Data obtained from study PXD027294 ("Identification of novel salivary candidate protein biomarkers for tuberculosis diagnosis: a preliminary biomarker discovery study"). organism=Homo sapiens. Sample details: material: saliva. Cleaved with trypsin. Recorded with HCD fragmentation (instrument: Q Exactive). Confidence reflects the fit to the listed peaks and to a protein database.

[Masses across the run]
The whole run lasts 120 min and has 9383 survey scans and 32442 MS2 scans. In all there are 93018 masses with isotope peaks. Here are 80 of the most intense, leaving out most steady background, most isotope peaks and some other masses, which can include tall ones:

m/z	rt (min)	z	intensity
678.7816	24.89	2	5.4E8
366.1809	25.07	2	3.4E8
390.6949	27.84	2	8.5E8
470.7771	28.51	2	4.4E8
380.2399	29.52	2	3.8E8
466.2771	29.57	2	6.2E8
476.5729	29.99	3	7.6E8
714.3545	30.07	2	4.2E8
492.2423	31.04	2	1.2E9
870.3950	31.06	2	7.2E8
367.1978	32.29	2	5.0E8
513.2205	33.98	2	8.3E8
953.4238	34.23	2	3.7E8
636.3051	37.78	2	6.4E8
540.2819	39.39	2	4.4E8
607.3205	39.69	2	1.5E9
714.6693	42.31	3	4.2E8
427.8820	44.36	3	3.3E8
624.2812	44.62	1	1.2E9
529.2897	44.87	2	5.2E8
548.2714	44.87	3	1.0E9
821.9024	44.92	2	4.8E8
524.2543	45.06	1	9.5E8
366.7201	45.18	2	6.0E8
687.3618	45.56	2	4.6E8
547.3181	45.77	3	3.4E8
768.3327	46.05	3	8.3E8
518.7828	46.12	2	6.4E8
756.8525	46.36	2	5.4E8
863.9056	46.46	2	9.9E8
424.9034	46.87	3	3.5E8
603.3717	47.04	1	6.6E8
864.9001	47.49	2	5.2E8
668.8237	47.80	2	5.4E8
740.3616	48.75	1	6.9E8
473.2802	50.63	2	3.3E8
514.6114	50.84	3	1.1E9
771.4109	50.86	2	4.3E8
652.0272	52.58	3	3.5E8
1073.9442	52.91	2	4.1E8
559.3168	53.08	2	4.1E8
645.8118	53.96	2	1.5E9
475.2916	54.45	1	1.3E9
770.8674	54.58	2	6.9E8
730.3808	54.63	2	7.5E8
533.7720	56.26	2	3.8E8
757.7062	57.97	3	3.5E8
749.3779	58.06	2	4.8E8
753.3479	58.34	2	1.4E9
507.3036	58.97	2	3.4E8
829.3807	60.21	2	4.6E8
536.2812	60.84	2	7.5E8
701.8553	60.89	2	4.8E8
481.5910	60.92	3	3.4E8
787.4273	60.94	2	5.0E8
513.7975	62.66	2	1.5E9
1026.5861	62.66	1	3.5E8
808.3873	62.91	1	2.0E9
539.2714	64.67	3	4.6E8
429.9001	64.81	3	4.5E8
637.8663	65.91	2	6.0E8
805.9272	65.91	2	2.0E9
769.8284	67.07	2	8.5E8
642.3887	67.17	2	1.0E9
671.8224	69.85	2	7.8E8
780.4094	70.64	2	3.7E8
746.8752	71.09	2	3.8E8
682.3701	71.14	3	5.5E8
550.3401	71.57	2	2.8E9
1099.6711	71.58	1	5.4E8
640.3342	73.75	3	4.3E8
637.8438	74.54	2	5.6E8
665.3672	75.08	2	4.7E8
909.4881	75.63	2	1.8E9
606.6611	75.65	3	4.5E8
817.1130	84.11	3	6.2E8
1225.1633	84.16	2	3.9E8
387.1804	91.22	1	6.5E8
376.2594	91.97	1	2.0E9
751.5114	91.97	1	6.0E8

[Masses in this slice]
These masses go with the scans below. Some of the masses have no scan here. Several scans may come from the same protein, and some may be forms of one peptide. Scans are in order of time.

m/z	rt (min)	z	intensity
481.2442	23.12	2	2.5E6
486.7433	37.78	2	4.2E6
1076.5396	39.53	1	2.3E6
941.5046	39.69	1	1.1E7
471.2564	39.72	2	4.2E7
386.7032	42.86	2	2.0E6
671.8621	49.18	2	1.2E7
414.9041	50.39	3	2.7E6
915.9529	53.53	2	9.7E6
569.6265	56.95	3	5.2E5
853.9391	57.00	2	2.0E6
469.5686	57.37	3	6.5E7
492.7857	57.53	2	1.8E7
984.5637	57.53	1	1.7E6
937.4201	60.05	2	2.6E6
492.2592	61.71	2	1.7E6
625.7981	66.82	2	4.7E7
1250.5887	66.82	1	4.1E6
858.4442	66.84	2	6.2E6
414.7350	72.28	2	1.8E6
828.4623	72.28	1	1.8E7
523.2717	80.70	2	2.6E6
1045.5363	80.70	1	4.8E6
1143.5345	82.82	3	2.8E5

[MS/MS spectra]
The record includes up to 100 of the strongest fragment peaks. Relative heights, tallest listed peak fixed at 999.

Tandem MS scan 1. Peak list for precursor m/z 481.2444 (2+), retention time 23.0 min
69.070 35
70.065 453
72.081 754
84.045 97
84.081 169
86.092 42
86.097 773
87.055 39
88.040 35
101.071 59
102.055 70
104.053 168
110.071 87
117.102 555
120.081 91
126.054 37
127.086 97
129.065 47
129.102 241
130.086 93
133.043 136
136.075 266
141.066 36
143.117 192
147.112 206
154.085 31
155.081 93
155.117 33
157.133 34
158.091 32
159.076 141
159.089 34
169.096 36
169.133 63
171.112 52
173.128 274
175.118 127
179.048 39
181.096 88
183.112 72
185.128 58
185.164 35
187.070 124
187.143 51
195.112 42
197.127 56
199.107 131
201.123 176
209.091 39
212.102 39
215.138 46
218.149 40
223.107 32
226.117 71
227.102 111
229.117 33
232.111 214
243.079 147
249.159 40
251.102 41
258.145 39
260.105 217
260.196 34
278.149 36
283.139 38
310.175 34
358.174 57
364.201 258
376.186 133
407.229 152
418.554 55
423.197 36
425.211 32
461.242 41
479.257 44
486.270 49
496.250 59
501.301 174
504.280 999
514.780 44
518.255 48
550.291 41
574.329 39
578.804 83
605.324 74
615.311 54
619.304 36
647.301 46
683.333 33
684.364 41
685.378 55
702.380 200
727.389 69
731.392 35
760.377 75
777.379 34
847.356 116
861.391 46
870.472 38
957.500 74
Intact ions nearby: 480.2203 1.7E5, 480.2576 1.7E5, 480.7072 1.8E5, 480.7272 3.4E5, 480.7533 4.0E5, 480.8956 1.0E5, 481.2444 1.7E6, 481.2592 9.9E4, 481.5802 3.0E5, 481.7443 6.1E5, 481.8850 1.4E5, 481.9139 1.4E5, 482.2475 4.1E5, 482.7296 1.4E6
Leading candidate: VC(cam)PTPPYK
Posterior probability: 99%
Source protein: Lactoperoxidase (LPO, P22079)
Peak assignments: 504.280 = y_4; 72.081 = V immonium; 70.065 = P immonium; 136.075 = Y immonium; 129.102 = y_1-H2O; 260.105 = b_2; 232.111 = a_2; 147.112 = y_1; 702.380 = y_6; 84.081 = K-NH3 immonium; 407.229 = y_3; 133.043 = C(cam) immonium; 130.086 = y_1-NH3; 605.324 = y_5; 358.174 = internal PPY; 486.270 = y_4-H2O; 684.364 = y_6-H2O; 423.197 = y_7-NH3(2+); 310.175 = y_2

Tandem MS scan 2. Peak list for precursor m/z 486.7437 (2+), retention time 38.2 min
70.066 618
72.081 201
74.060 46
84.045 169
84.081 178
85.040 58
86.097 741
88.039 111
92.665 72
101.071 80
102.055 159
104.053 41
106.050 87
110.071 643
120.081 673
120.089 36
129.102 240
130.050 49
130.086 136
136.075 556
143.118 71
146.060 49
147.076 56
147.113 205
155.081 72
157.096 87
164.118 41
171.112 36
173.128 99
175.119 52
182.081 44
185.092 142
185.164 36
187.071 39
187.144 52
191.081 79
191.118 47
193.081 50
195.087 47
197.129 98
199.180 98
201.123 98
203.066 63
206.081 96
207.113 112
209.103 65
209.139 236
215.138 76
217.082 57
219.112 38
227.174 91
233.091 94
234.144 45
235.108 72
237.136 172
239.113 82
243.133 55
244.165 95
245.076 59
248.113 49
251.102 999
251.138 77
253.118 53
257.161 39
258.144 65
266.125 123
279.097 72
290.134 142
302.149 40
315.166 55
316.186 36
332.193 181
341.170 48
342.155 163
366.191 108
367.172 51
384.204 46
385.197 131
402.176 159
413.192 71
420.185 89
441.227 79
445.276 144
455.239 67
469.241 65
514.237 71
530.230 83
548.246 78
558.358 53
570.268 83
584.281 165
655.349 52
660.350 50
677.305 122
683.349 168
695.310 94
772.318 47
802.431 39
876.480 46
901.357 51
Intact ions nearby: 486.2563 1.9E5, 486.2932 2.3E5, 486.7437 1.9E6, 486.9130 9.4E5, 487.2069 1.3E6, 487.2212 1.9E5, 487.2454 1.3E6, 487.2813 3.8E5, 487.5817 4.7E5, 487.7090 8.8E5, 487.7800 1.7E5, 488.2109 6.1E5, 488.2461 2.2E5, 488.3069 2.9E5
Leading candidate: FGHLEVPSS
Posterior probability: 75%
Source protein: Lactoperoxidase (LPO, P22079), if the peptide is right
Peak assignments: 86.097 = L/I immonium; 120.081 = F immonium; 110.071 = H immonium; 70.066 = P immonium; 72.081 = V immonium; 84.045 = E-H2O immonium; 683.349 = b_6; 584.281 = b_5; 342.155 = b_3; 102.055 = E immonium; 290.134 = y_3; 88.039 = y_1-H2O; 106.050 = y_1; 455.239 = b_4; 193.081 = y_2

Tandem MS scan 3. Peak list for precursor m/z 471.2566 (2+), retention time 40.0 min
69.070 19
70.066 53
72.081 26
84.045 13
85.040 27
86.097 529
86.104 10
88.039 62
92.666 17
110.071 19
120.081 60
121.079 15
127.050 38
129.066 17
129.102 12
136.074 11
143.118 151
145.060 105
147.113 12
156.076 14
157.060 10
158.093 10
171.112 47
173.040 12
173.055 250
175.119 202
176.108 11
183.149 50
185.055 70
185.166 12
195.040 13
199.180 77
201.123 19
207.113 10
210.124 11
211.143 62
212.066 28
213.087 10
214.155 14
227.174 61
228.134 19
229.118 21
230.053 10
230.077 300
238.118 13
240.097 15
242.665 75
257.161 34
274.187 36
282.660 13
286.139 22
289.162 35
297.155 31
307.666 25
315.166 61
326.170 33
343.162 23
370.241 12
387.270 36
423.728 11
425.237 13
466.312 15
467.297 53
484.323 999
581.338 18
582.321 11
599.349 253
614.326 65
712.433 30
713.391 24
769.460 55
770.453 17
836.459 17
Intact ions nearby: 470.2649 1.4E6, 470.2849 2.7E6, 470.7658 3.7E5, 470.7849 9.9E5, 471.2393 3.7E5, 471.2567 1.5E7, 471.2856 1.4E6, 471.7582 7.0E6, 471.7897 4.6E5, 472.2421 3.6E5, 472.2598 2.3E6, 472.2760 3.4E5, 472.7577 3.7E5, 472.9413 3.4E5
Leading candidate: DGGIDPLVR
Posterior probability: 99%
Source protein: Lactoperoxidase (LPO, P22079)
Peak assignments: 484.323 = y_4; 86.097 = L/I immonium; 230.077 = b_3; 599.349 = y_5; 173.055 = b_2; 175.119 = y_1; 143.118 = internal GI-CO; 145.060 = a_2; 242.665 = y_4(2+); 211.143 = internal PL; 88.039 = a_1; 315.166 = a_4; 769.460 = y_7; 467.297 = y_4-NH3; 70.066 = P immonium; 183.149 = internal PL-CO; 171.112 = internal GI; 274.187 = y_2; 387.270 = y_3; 257.161 = y_2-NH3; 326.170 = internal IDP; 712.433 = y_6; 212.066 = b_3-H2O; 72.081 = V immonium; 343.162 = b_4; 286.139 = internal GID; 229.118 = internal ID; 201.123 = internal ID-CO; 228.134 = internal GGI; 581.338 = y_5-H2O; 466.312 = y_4-H2O; 425.237 = internal DPLV; 370.241 = y_3-NH3; 582.321 = y_5-NH3; 213.087 = internal DP; 158.093 = y_1-NH3

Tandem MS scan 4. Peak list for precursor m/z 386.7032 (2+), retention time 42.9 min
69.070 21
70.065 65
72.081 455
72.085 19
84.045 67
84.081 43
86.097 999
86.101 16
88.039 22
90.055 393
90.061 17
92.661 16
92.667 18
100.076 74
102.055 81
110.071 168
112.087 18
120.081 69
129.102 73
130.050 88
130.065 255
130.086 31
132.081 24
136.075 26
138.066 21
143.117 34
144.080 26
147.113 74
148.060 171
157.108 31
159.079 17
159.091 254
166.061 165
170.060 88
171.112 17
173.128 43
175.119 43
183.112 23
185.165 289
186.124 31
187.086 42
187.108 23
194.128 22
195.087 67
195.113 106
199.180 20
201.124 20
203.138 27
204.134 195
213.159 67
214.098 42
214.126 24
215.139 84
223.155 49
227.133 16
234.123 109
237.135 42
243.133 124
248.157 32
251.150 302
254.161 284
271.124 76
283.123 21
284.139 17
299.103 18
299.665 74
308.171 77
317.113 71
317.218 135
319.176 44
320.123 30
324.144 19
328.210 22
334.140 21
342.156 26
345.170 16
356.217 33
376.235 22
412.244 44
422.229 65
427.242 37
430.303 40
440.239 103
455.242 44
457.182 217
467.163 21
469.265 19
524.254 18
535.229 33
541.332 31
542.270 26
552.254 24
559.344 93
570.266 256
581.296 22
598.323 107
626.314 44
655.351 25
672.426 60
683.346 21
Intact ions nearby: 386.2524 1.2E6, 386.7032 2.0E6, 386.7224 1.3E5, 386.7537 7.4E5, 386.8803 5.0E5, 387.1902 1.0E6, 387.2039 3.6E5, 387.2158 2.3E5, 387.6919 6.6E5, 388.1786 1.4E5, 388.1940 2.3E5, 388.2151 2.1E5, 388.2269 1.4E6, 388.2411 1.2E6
Leading candidate: IHGFDLA
Posterior probability: 90%
Source protein: Lactoperoxidase (LPO, P22079)
Peak assignments: 86.097 = L/I immonium; 90.055 = y_1; 251.150 = b_2; 570.266 = b_5; 457.182 = internal HGFD; 110.071 = H immonium; 308.171 = b_3; 120.081 = F immonium; 223.155 = a_2; 455.242 = b_4; 427.242 = a_4; 320.123 = internal GFD; 203.138 = y_2; 542.270 = a_5; 342.156 = internal HGF; 655.351 = a_6; 552.254 = b_5-H2O; 88.039 = D immonium; 683.346 = b_6

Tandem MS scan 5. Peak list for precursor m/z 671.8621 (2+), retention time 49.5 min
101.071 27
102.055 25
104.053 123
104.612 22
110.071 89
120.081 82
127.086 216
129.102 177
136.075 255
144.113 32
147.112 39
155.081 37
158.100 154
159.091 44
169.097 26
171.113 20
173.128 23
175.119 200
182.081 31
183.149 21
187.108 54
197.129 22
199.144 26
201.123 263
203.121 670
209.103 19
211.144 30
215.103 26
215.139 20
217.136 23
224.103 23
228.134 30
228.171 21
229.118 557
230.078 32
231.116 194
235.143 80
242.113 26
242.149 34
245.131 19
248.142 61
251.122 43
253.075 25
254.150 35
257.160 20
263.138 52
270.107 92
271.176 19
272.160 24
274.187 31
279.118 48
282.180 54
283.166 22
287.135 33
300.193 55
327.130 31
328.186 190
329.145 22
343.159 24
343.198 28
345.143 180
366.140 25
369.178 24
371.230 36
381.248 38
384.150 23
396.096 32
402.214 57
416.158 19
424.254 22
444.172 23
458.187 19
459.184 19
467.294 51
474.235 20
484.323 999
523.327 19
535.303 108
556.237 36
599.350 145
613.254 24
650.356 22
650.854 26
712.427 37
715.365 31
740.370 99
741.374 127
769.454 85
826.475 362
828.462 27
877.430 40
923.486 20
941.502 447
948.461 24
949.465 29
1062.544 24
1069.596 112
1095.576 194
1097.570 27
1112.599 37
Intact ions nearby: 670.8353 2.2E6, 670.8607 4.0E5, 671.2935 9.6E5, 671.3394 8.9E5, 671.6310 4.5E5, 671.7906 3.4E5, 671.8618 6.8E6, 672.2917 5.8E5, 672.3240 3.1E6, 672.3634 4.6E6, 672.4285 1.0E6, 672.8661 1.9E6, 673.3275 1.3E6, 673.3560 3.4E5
Relative to scan 3, the neutral mass is about 401.21 Da heavier. Shared peaks include that scan's y_1, y_2, y_4, y_5, y_6 and y_7.
Leading candidate: MVK(carb)DGGIDPLVR
Posterior probability: 90%
Source protein: Lactoperoxidase (LPO, P22079)
Peak assignments: 484.323 = y_4; 203.121 = a_2; 229.118 = internal ID; 941.502 = y_9; 826.475 = y_8; 201.123 = internal ID-CO; 175.119 = y_1; 1095.576 = y_10-NH3; 231.116 = b_2; 599.350 = y_5; 104.053 = M immonium; 769.454 = y_7; 402.214 = b_3; 467.294 = y_4-NH3; 1112.599 = y_10; 712.427 = y_6; 287.135 = internal K(carb)D; 230.078 = internal DGG; 274.187 = y_2; 211.144 = internal PL; 228.134 = internal GGI; 343.159 = internal DGGI; 183.149 = internal PL-CO; 257.160 = y_2-NH3; 171.113 = internal GI; 923.486 = y_9-H2O; 271.176 = internal VK(carb)

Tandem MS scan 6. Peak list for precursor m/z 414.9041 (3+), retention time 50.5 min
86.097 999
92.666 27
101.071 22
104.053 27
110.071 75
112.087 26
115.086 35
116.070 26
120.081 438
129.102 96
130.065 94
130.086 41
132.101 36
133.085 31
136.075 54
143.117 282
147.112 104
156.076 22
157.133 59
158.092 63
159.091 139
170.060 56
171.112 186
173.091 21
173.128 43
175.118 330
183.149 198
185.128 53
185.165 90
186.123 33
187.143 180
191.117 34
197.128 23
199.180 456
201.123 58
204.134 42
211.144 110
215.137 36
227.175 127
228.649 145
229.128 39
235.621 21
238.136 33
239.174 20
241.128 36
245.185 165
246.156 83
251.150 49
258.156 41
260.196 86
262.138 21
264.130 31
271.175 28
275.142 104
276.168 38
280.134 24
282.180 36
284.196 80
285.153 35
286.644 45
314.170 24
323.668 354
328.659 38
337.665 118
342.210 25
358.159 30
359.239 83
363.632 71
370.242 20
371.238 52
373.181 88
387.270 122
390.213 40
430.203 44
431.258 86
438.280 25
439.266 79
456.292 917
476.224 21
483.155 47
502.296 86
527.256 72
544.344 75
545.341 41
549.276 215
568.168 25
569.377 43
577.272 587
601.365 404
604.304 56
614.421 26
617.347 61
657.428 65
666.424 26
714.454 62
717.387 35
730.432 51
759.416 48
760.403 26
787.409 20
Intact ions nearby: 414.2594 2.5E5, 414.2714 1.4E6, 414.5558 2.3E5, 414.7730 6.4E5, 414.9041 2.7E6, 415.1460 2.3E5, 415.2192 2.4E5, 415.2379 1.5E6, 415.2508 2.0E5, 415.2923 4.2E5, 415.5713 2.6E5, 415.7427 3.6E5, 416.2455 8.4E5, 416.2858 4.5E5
Leading candidate: TRN(deam)GFPLPLAR
Posterior probability: 99%
Source protein: Lactoperoxidase (LPO, P22079)
Peak assignments: 86.097 = L/I immonium; 456.292 = y_4; 577.272 = b_5; 120.081 = F immonium; 175.118 = y_1; 549.276 = a_5; 183.149 = internal PL-CO; 228.649 = y_4(2+); 337.665 = b_6(2+); 211.144 = internal PL; 373.181 = b_3; 246.156 = y_2; 359.239 = y_3; 439.266 = y_4-NH3; 158.092 = y_1-NH3; 157.133 = internal LA-CO; 185.128 = internal LA; 759.416 = a_7; 430.203 = b_4; 569.377 = y_5; 258.156 = b_2; 229.128 = y_2-NH3; 328.659 = b_6-H2O(2+); 241.128 = b_2-NH3; 282.180 = internal PLA; 112.087 = R-NH3 immonium; 666.424 = y_6; 438.280 = y_4-H2O; 342.210 = y_3-NH3; 280.134 = b_5-H2O(2+); 476.224 = internal RN(deam)GF; 787.409 = b_7

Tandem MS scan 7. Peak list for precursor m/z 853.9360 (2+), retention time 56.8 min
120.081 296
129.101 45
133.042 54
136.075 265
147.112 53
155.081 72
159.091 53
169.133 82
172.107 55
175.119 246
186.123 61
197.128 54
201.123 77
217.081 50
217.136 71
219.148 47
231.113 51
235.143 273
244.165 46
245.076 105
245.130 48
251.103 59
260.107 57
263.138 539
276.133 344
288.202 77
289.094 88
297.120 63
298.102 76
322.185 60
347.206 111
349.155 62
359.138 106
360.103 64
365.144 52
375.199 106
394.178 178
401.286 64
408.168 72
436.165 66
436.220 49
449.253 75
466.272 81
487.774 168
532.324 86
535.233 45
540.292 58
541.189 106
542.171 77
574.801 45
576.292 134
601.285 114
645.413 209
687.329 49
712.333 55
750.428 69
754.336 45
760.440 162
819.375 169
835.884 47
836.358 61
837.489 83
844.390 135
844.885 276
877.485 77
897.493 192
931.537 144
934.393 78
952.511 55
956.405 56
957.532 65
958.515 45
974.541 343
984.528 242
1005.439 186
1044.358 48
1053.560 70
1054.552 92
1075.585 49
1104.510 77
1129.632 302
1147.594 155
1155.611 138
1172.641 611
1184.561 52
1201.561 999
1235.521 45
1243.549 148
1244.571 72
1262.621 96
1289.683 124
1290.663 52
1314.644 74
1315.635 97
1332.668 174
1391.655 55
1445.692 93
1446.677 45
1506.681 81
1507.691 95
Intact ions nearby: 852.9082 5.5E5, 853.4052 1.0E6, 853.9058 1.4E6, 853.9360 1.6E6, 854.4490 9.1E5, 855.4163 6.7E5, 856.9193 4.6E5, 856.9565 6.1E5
Leading candidate: AGFVC(cam)PTPPYK(carb)SLAR
Posterior probability: 85%
Source protein: Lactoperoxidase (LPO, P22079)
Peak assignments: 1172.641 = y_10; 276.133 = b_3; 974.541 = y_8; 120.081 = F immonium; 136.075 = Y immonium; 175.119 = y_1; 1332.668 = y_11; 487.774 = y_8(2+); 1155.611 = y_10-NH3; 347.206 = a_4; 375.199 = b_4; 359.138 = internal C(cam)PT; 1315.635 = y_11-NH3; 877.485 = y_7; 1244.571 = b_11-NH3; 133.042 = C(cam) immonium; 1075.585 = y_9; 535.233 = b_5

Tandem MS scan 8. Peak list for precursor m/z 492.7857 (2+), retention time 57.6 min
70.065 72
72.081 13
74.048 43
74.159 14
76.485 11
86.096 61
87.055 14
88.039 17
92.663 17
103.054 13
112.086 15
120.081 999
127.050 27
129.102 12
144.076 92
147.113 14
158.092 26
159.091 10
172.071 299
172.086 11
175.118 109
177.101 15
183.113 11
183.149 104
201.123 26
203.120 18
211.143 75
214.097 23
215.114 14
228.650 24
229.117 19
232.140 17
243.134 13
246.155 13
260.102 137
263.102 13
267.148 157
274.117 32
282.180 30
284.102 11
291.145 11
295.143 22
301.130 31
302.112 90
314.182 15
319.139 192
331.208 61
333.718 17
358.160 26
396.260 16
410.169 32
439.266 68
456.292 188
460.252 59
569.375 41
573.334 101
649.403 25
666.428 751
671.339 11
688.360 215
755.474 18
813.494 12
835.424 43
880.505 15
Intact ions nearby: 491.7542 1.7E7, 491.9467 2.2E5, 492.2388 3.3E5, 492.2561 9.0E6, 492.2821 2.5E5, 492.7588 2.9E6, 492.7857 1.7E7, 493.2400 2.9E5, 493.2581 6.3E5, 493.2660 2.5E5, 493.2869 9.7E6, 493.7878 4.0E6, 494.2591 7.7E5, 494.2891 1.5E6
Relative to scan 6, the neutral mass is about 258.13 Da lighter. Recurring here: that scan's y_1, y_2, y_4, y_4(2+), y_5 and y_6. Moved by the same mass: that scan's b_4 to 172.071 (b_2 here), b_5 to 319.139 (b_3 here).
Leading candidate: NGFPLPLAR
Posterior probability: 99%
Source protein: Lactoperoxidase (LPO, P22079)
Peak assignments: 120.081 = F immonium; 666.428 = y_6; 172.071 = b_2; 319.139 = b_3; 456.292 = y_4; 175.118 = y_1; 183.149 = internal PL-CO; 144.076 = a_2; 302.112 = b_3-NH3; 211.143 = internal PL; 70.065 = P immonium; 439.266 = y_4-NH3; 86.096 = L/I immonium; 569.375 = y_5; 301.130 = b_3-H2O; 282.180 = internal PLA; 158.092 = y_1-NH3; 649.403 = y_6-NH3; 228.650 = y_4(2+); 333.718 = y_6(2+); 112.086 = R-NH3 immonium; 87.055 = a_1; 246.155 = y_2; 813.494 = y_7; 291.145 = a_3

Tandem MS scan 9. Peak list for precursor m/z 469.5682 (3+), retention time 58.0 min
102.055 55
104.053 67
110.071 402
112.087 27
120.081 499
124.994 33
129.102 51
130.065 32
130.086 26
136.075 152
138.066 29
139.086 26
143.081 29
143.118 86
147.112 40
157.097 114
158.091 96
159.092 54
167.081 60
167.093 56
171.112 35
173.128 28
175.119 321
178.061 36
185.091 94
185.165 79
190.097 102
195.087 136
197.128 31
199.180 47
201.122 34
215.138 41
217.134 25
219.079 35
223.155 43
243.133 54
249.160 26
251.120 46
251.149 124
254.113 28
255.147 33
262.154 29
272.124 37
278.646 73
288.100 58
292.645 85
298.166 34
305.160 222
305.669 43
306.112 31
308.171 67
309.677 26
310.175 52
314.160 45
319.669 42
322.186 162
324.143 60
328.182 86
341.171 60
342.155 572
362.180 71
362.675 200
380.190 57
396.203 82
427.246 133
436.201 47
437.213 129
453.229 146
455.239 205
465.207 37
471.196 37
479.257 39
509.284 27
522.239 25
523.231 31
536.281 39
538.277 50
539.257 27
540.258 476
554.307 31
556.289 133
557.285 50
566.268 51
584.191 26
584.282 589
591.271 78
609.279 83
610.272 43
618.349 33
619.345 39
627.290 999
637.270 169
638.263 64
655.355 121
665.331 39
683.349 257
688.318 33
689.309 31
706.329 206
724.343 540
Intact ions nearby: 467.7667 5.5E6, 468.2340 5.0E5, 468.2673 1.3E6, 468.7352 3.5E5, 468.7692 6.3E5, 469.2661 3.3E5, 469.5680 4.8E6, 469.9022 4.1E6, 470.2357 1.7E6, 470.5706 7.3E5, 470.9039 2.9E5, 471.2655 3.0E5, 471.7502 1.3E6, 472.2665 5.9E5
Leading candidate: FGHLEVPSSMFR
Posterior probability: 99%
Source protein: Lactoperoxidase (LPO, P22079)
Peak assignments: 627.290 = y_5; 584.282 = b_5; 342.155 = b_3; 724.343 = y_6; 120.081 = F immonium; 540.258 = y_4; 110.071 = H immonium; 175.119 = y_1; 683.349 = b_6; 305.160 = y_2-NH3; 706.329 = y_6-H2O; 455.239 = b_4; 362.675 = y_6(2+); 322.186 = y_2; 453.229 = y_3; 195.087 = internal GH; 556.289 = a_5; 427.246 = a_4; 437.213 = internal GHLE; 251.149 = internal HL; 655.355 = a_6; 157.097 = internal PS-CO; 158.091 = y_1-NH3; 185.091 = internal PS; 292.645 = b_5(2+); 609.279 = y_5-H2O; 362.180 = internal HLE-H2O; 104.053 = M immonium; 308.171 = internal GHL; 167.081 = internal PS-H2O; 324.143 = b_3-H2O; 288.100 = internal SSM-H2O; 380.190 = internal HLE; 167.093 = internal GH-CO; 102.055 = E immonium; 243.133 = internal LE; 566.268 = b_5-H2O; 436.201 = y_3-NH3; 314.160 = a_3; 223.155 = internal HL-CO; 215.138 = internal LE-CO; 479.257 = internal HLEV; 272.124 = internal PSS; 219.079 = internal SM; 306.112 = internal SSM; 523.231 = y_4-NH3; 197.128 = internal VP; 254.113 = internal PSS-H2O; 112.087 = R-NH3 immonium

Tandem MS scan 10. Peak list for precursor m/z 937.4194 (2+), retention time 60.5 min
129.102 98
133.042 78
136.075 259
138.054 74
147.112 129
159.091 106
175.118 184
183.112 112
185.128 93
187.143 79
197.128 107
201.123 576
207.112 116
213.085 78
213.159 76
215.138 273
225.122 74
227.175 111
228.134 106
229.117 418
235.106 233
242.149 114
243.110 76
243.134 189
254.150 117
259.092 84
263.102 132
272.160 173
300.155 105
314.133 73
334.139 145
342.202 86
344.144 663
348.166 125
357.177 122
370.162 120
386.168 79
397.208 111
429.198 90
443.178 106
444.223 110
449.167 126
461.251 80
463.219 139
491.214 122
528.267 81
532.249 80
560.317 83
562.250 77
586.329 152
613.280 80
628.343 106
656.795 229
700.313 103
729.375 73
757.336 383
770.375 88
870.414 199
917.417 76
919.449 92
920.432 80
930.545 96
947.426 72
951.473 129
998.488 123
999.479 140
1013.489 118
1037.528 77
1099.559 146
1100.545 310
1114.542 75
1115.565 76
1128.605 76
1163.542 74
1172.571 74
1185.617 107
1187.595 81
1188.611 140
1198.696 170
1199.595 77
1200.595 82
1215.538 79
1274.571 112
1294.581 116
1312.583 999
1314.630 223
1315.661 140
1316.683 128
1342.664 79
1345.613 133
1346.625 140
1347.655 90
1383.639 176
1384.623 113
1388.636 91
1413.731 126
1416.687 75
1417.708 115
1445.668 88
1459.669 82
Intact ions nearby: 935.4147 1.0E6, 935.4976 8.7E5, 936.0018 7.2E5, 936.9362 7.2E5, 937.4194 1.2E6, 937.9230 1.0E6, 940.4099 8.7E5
Leading candidate: DLDFAPDTELGSSEYSK
Posterior probability: 99%
Source protein: Lactoperoxidase (LPO, P22079)
Peak assignments: 1312.583 = y_12; 344.144 = b_3; 201.123 = a_2; 229.117 = b_2; 757.336 = y_7; 136.075 = Y immonium; 656.795 = y_12(2+); 870.414 = y_8; 1383.639 = y_13; 334.139 = internal DFA; 463.219 = a_4; 147.112 = y_1; 491.214 = b_4; 1294.581 = y_12-H2O; 397.208 = y_3; 443.178 = internal PDTE; 300.155 = internal ELG; 700.313 = y_6; 129.102 = y_1-H2O; 613.280 = y_5; 1215.538 = y_11; 562.250 = b_5; 314.133 = internal PDT

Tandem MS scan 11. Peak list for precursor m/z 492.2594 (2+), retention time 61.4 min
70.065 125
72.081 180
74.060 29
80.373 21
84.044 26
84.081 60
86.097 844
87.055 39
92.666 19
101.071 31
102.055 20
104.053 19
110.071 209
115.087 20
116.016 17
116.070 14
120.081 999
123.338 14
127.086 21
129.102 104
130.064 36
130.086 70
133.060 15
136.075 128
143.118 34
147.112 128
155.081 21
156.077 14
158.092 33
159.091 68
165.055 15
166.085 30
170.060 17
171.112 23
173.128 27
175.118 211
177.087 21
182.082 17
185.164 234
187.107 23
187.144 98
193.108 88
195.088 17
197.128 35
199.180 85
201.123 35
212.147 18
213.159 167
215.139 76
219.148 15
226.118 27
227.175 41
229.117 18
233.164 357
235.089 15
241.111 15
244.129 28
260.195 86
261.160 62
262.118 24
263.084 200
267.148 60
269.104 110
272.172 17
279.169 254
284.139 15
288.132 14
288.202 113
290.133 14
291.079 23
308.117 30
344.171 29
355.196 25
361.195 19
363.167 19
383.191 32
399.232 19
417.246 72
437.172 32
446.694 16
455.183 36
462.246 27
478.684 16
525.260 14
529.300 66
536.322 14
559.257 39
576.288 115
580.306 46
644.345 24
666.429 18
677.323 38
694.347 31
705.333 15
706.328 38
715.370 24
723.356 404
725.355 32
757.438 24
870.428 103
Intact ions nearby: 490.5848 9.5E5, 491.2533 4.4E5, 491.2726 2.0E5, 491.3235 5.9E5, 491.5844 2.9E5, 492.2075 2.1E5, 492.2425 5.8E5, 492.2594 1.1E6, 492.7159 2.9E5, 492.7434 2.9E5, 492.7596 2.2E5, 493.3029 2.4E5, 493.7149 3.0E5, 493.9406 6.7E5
Leading candidate: LFFNTWR
Posterior probability: 99%
Source protein: Lactoperoxidase (LPO, P22079)
Peak assignments: 120.081 = F immonium; 86.097 = L/I immonium; 723.356 = y_5; 233.164 = a_2; 175.118 = y_1; 576.288 = y_4; 870.428 = y_6; 159.091 = W immonium; 261.160 = b_2; 87.055 = N immonium; 559.257 = y_4-NH3; 706.328 = y_5-NH3; 158.092 = y_1-NH3; 74.060 = T immonium; 344.171 = y_2-NH3; 462.246 = y_3; 262.118 = internal FN; 361.195 = y_2; 363.167 = internal FNT; 288.132 = internal TW

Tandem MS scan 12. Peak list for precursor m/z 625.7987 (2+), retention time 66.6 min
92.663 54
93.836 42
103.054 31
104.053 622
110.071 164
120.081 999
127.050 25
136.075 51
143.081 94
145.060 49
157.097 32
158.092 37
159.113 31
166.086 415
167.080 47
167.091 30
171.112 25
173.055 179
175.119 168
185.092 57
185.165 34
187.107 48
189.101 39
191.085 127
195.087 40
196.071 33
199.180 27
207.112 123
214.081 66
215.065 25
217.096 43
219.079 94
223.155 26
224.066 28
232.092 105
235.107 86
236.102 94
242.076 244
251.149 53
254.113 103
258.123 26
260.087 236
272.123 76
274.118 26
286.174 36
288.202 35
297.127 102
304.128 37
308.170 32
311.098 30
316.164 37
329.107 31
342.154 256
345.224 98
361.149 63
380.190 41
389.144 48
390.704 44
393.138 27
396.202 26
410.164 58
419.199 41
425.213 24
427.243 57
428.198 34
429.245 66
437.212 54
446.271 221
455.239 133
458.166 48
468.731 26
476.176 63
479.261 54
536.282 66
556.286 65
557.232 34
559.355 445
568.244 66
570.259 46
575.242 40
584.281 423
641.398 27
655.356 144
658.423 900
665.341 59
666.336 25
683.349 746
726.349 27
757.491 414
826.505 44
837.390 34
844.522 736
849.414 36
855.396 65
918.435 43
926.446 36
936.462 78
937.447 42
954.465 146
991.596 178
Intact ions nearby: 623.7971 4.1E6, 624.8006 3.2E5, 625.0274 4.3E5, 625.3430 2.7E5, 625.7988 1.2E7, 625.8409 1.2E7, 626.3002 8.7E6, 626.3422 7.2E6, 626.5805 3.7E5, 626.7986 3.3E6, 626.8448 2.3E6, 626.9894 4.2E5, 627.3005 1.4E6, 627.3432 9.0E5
Compared with scan 9, this peptide measures about 156.10 Da lighter. Shared peaks include that scan's b_3, b_4, b_5 and b_6. Shifted by that mass: that scan's y_2 to 166.086 (y_1 here), y_3 to 297.127 (y_2 here), y_6 to 568.244 (y_5 here).
Leading candidate: FGHLEVPSSMF
Posterior probability: 99%
Source protein: Lactoperoxidase (LPO, P22079)
Peak assignments: 120.081 = F immonium; 683.349 = b_6; 104.053 = M immonium; 584.281 = b_5; 166.086 = y_1; 342.154 = b_3; 110.071 = H immonium; 954.465 = b_9; 655.356 = a_6; 455.239 = b_4; 254.113 = internal PSS-H2O; 297.127 = y_2; 936.462 = b_9-H2O; 272.123 = internal PSS; 568.244 = y_5; 556.286 = a_5; 665.341 = b_6-H2O; 427.243 = a_4; 479.261 = internal HLEV; 437.212 = internal GHLE; 390.704 = b_7(2+); 380.190 = internal HLE; 308.170 = internal GHL; 468.731 = b_9-H2O(2+); 425.213 = b_8-H2O(2+)

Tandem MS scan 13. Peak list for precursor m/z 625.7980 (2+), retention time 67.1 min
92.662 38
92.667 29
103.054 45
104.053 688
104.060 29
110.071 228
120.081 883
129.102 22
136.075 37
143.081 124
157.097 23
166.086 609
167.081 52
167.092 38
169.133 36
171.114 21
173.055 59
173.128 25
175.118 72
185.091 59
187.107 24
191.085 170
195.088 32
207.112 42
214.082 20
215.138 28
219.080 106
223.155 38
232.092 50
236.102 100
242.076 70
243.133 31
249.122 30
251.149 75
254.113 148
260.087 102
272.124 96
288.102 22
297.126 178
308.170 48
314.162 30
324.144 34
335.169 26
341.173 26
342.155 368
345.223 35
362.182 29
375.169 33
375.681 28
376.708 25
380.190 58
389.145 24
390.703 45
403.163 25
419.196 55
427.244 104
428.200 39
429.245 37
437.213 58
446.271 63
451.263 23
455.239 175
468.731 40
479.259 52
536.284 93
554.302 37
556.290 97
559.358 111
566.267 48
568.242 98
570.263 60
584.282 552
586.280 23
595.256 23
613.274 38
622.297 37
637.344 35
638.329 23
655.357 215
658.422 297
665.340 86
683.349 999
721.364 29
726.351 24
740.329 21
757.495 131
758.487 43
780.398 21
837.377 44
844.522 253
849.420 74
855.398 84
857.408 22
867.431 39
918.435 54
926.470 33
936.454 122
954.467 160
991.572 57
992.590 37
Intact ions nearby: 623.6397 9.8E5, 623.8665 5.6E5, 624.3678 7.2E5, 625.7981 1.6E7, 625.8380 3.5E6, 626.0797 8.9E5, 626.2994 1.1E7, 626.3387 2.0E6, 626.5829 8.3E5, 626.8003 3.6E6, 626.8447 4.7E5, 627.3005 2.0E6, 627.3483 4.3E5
The same precursor as scan 12. Recurring here: that scan's b_4, b_5, b_6, b_7(2+), b_9, y_1, y_2 and y_5.
Leading candidate: FGHLEVPSSMF
Posterior probability: 99%
Source protein: Lactoperoxidase (LPO, P22079)
Peak assignments: 683.349 = b_6; 120.081 = F immonium; 104.053 = M immonium; 166.086 = y_1; 584.282 = b_5; 342.155 = b_3; 110.071 = H immonium; 655.357 = a_6; 297.126 = y_2; 455.239 = b_4; 191.085 = internal SM-CO; 954.467 = b_9; 254.113 = internal PSS-H2O; 936.454 = b_9-H2O; 219.080 = internal SM; 427.244 = a_4; 568.242 = y_5; 556.290 = a_5; 272.124 = internal PSS; 665.340 = b_6-H2O; 251.149 = internal HL; 849.420 = b_8-H2O; 185.091 = internal PS; 380.190 = internal HLE; 437.213 = internal GHLE; 167.081 = internal PS-H2O; 479.259 = internal HLEV; 566.267 = b_5-H2O; 308.170 = internal GHL; 390.703 = b_7(2+); 468.731 = b_9-H2O(2+); 867.431 = b_8; 167.092 = internal GH-CO; 223.155 = internal HL-CO; 324.144 = b_3-H2O; 926.470 = a_9; 195.088 = internal GH; 243.133 = internal LE; 314.162 = a_3; 362.182 = internal HLE-H2O; 215.138 = internal LE-CO; 403.163 = internal PSSM; 157.097 = internal PS-CO; 780.398 = b_7

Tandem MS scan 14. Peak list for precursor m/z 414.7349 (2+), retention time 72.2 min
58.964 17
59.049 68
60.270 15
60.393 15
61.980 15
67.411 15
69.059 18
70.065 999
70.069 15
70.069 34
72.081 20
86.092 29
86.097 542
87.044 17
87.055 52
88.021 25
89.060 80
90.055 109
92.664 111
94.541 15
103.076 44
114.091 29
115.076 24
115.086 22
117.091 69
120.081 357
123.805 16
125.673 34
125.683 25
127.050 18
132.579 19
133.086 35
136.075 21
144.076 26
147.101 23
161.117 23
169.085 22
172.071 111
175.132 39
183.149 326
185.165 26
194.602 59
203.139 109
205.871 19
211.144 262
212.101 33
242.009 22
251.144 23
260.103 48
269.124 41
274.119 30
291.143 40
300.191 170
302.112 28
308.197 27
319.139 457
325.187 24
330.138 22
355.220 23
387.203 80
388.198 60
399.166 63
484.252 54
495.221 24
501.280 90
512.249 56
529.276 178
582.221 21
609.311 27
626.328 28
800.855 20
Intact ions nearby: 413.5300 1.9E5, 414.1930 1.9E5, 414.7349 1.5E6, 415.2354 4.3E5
Relative to scan 8, the neutral mass is about 156.10 Da lighter. Shared peaks include scan 8's b_2 and b_3. Moved by the same mass: that scan's y_2 to 90.055 (y_1 here), y_4 to 300.191 (y_3 here).
Leading candidate: NGFPLPLA
Posterior probability: 95%
Source protein: Lactoperoxidase (LPO, P22079)
Peak assignments: 70.065 = P immonium; 86.097 = L/I immonium; 319.139 = b_3; 120.081 = F immonium; 183.149 = internal PL-CO; 211.144 = internal PL; 529.276 = b_5; 300.191 = y_3; 172.071 = b_2; 203.139 = y_2; 90.055 = y_1; 501.280 = a_5; 399.166 = b_4-NH3; 512.249 = b_5-NH3; 87.055 = a_1; 291.143 = a_3; 302.112 = b_3-NH3; 626.328 = b_6; 308.197 = internal PLP; 144.076 = a_2

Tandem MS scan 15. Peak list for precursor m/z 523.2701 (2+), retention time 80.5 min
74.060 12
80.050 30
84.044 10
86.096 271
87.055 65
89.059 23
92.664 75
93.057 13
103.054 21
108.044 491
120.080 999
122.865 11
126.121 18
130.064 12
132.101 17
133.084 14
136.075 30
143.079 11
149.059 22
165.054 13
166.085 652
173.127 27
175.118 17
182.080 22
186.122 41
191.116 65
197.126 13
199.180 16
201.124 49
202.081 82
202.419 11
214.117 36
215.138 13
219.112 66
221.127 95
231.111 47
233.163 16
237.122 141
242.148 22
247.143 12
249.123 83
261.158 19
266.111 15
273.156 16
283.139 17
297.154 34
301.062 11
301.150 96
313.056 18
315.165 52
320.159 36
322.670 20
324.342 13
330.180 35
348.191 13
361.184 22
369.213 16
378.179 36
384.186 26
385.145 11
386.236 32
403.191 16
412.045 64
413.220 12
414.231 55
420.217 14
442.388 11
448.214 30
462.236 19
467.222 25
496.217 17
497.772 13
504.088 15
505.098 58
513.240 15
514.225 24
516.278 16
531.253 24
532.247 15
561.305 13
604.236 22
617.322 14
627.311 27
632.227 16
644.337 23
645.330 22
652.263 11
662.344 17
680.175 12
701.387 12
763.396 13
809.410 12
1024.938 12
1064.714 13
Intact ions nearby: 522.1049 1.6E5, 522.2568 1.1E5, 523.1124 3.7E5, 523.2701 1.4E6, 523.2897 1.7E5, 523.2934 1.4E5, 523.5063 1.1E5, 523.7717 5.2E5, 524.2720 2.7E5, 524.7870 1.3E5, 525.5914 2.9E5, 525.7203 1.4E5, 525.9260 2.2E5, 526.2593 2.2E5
Leading candidate: ISNVFTFAF
Posterior probability: 99%
Source protein: Lactoperoxidase (LPO, P22079)
Peak assignments: 120.080 = F immonium; 166.085 = y_1; 86.096 = L/I immonium; 237.122 = y_2; 301.150 = internal SNV; 221.127 = internal FT-CO; 249.123 = internal FT; 202.081 = internal SN; 219.112 = y_2-H2O; 87.055 = N immonium; 414.231 = b_4; 315.165 = b_3; 201.124 = b_2; 231.111 = internal FT-H2O; 186.122 = internal NV-CO; 320.159 = internal TFA; 214.117 = internal NV; 330.180 = internal VFT-H2O; 297.154 = b_3-H2O; 386.236 = a_4; 448.214 = internal SNVF; 173.127 = a_2; 384.186 = y_3; 467.222 = y_4-H2O; 644.337 = b_6-H2O; 361.184 = internal NVF; 645.330 = b_6-NH3; 462.236 = internal NVFT; 662.344 = b_6; 283.139 = internal SNV-H2O; 348.191 = internal VFT; 561.305 = b_5; 74.060 = T immonium; 809.410 = b_7; 247.143 = internal VF

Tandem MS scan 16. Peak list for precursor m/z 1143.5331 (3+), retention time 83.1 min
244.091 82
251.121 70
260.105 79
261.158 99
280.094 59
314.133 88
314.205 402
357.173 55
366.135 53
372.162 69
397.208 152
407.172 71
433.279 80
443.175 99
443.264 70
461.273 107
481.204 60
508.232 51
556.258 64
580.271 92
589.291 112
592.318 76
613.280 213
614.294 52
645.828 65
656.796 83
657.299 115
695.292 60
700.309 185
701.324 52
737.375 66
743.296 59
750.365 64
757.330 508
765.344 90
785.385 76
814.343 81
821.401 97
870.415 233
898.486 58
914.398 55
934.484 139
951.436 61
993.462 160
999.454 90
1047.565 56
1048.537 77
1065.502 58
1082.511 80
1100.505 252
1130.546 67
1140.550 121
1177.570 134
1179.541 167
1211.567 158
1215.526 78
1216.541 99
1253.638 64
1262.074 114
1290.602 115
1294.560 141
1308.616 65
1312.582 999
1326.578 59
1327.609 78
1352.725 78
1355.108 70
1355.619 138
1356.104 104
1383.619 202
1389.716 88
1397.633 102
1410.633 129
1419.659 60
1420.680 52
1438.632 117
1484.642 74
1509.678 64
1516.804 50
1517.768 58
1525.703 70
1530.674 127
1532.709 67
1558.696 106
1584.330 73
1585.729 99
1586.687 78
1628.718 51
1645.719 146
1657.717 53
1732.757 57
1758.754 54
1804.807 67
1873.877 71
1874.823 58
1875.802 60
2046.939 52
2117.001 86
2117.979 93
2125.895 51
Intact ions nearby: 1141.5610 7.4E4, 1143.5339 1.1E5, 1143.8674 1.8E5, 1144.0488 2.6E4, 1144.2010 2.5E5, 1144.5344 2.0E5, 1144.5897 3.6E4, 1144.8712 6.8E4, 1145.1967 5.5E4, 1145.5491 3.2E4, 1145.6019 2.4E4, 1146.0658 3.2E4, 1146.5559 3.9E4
Against scan 10, this peptide measures about 1554.75 Da heavier. Recurring here: scan 10's y_5, y_6, y_7, y_8, y_11, y_12, y_12(2+) and y_13. Shifted by that mass: that scan's b_5 to 2117.001 (b_18 here).
Leading candidate: SLLFMQWGQIVDHDLDFAPDTELGSSEYSK
Posterior probability: 99%
Source protein: Lactoperoxidase (LPO, P22079)
Peak assignments: 1312.582 = y_12; 757.330 = y_7; 314.205 = b_3; 1100.505 = y_10; 870.415 = y_8; 613.280 = y_5; 1383.619 = y_13; 700.309 = y_6; 397.208 = y_3; 1645.719 = y_15; 1294.560 = y_12-H2O; 1355.619 = y_24(2+) iso1; 1410.633 = y_25-NH3(2+); 1530.674 = y_14; 657.299 = y_12(2+) iso1; 1262.074 = y_23(2+); 461.273 = b_4; 443.175 = internal PDTE; 261.158 = internal LF; 999.454 = y_9; 314.133 = internal PDT; 2117.001 = b_18; 656.796 = y_12(2+); 814.343 = y_15-H2O(2+); 433.279 = a_4; 260.105 = internal MQ; 1327.609 = b_23-H2O(2+); 1215.526 = y_11; 592.318 = b_5; 1484.642 = y_26(2+); 407.172 = internal FMQ; 443.264 = b_4-H2O; 1355.108 = y_24(2+); 372.162 = internal QWG; 556.258 = internal PDTEL; 481.204 = internal DHDL; 2125.895 = y_19; 508.232 = y_4-H2O

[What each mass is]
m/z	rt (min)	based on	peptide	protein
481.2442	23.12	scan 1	VC(cam)PTPPYK	LPO
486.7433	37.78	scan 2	FGHLEVPSS (uncertain)	LPO, if the peptide is right
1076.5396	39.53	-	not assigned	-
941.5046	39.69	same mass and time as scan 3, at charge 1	DGGIDPLVR	LPO
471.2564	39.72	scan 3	DGGIDPLVR	LPO
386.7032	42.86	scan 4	IHGFDLA	LPO
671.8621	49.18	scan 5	MVK(carb)DGGIDPLVR	LPO
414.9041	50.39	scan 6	TRN(deam)GFPLPLAR	LPO
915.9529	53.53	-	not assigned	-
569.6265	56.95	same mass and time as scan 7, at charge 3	AGFVC(cam)PTPPYK(carb)SLAR	LPO
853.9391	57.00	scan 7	AGFVC(cam)PTPPYK(carb)SLAR	LPO
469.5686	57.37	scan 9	FGHLEVPSSMFR	LPO
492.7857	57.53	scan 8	NGFPLPLAR	LPO
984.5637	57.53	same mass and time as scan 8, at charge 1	NGFPLPLAR	LPO
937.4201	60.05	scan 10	DLDFAPDTELGSSEYSK	LPO
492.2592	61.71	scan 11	LFFNTWR	LPO
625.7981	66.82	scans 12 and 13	FGHLEVPSSMF	LPO
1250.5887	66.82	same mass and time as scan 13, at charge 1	FGHLEVPSSMF	LPO
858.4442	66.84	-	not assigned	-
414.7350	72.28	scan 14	NGFPLPLA	LPO
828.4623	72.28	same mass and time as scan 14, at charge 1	NGFPLPLA	LPO
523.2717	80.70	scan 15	ISNVFTFAF	LPO
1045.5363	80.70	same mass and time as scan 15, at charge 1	ISNVFTFAF	LPO
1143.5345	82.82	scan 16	SLLFMQWGQIVDHDLDFAPDTELGSSEYSK	LPO

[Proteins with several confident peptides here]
- Scans 1, 3, 4, 5, 6, 7, 8, 9, 10, 11, 12, 13, 14, 15 and 16: 14 peptides of Lactoperoxidase (LPO, P22079). These scans cover residues 183-193, 214-243, 280-294, 456-464, 466-477, 496-514 and 545-551 of its 712 residues. Scan 2 may belong here too.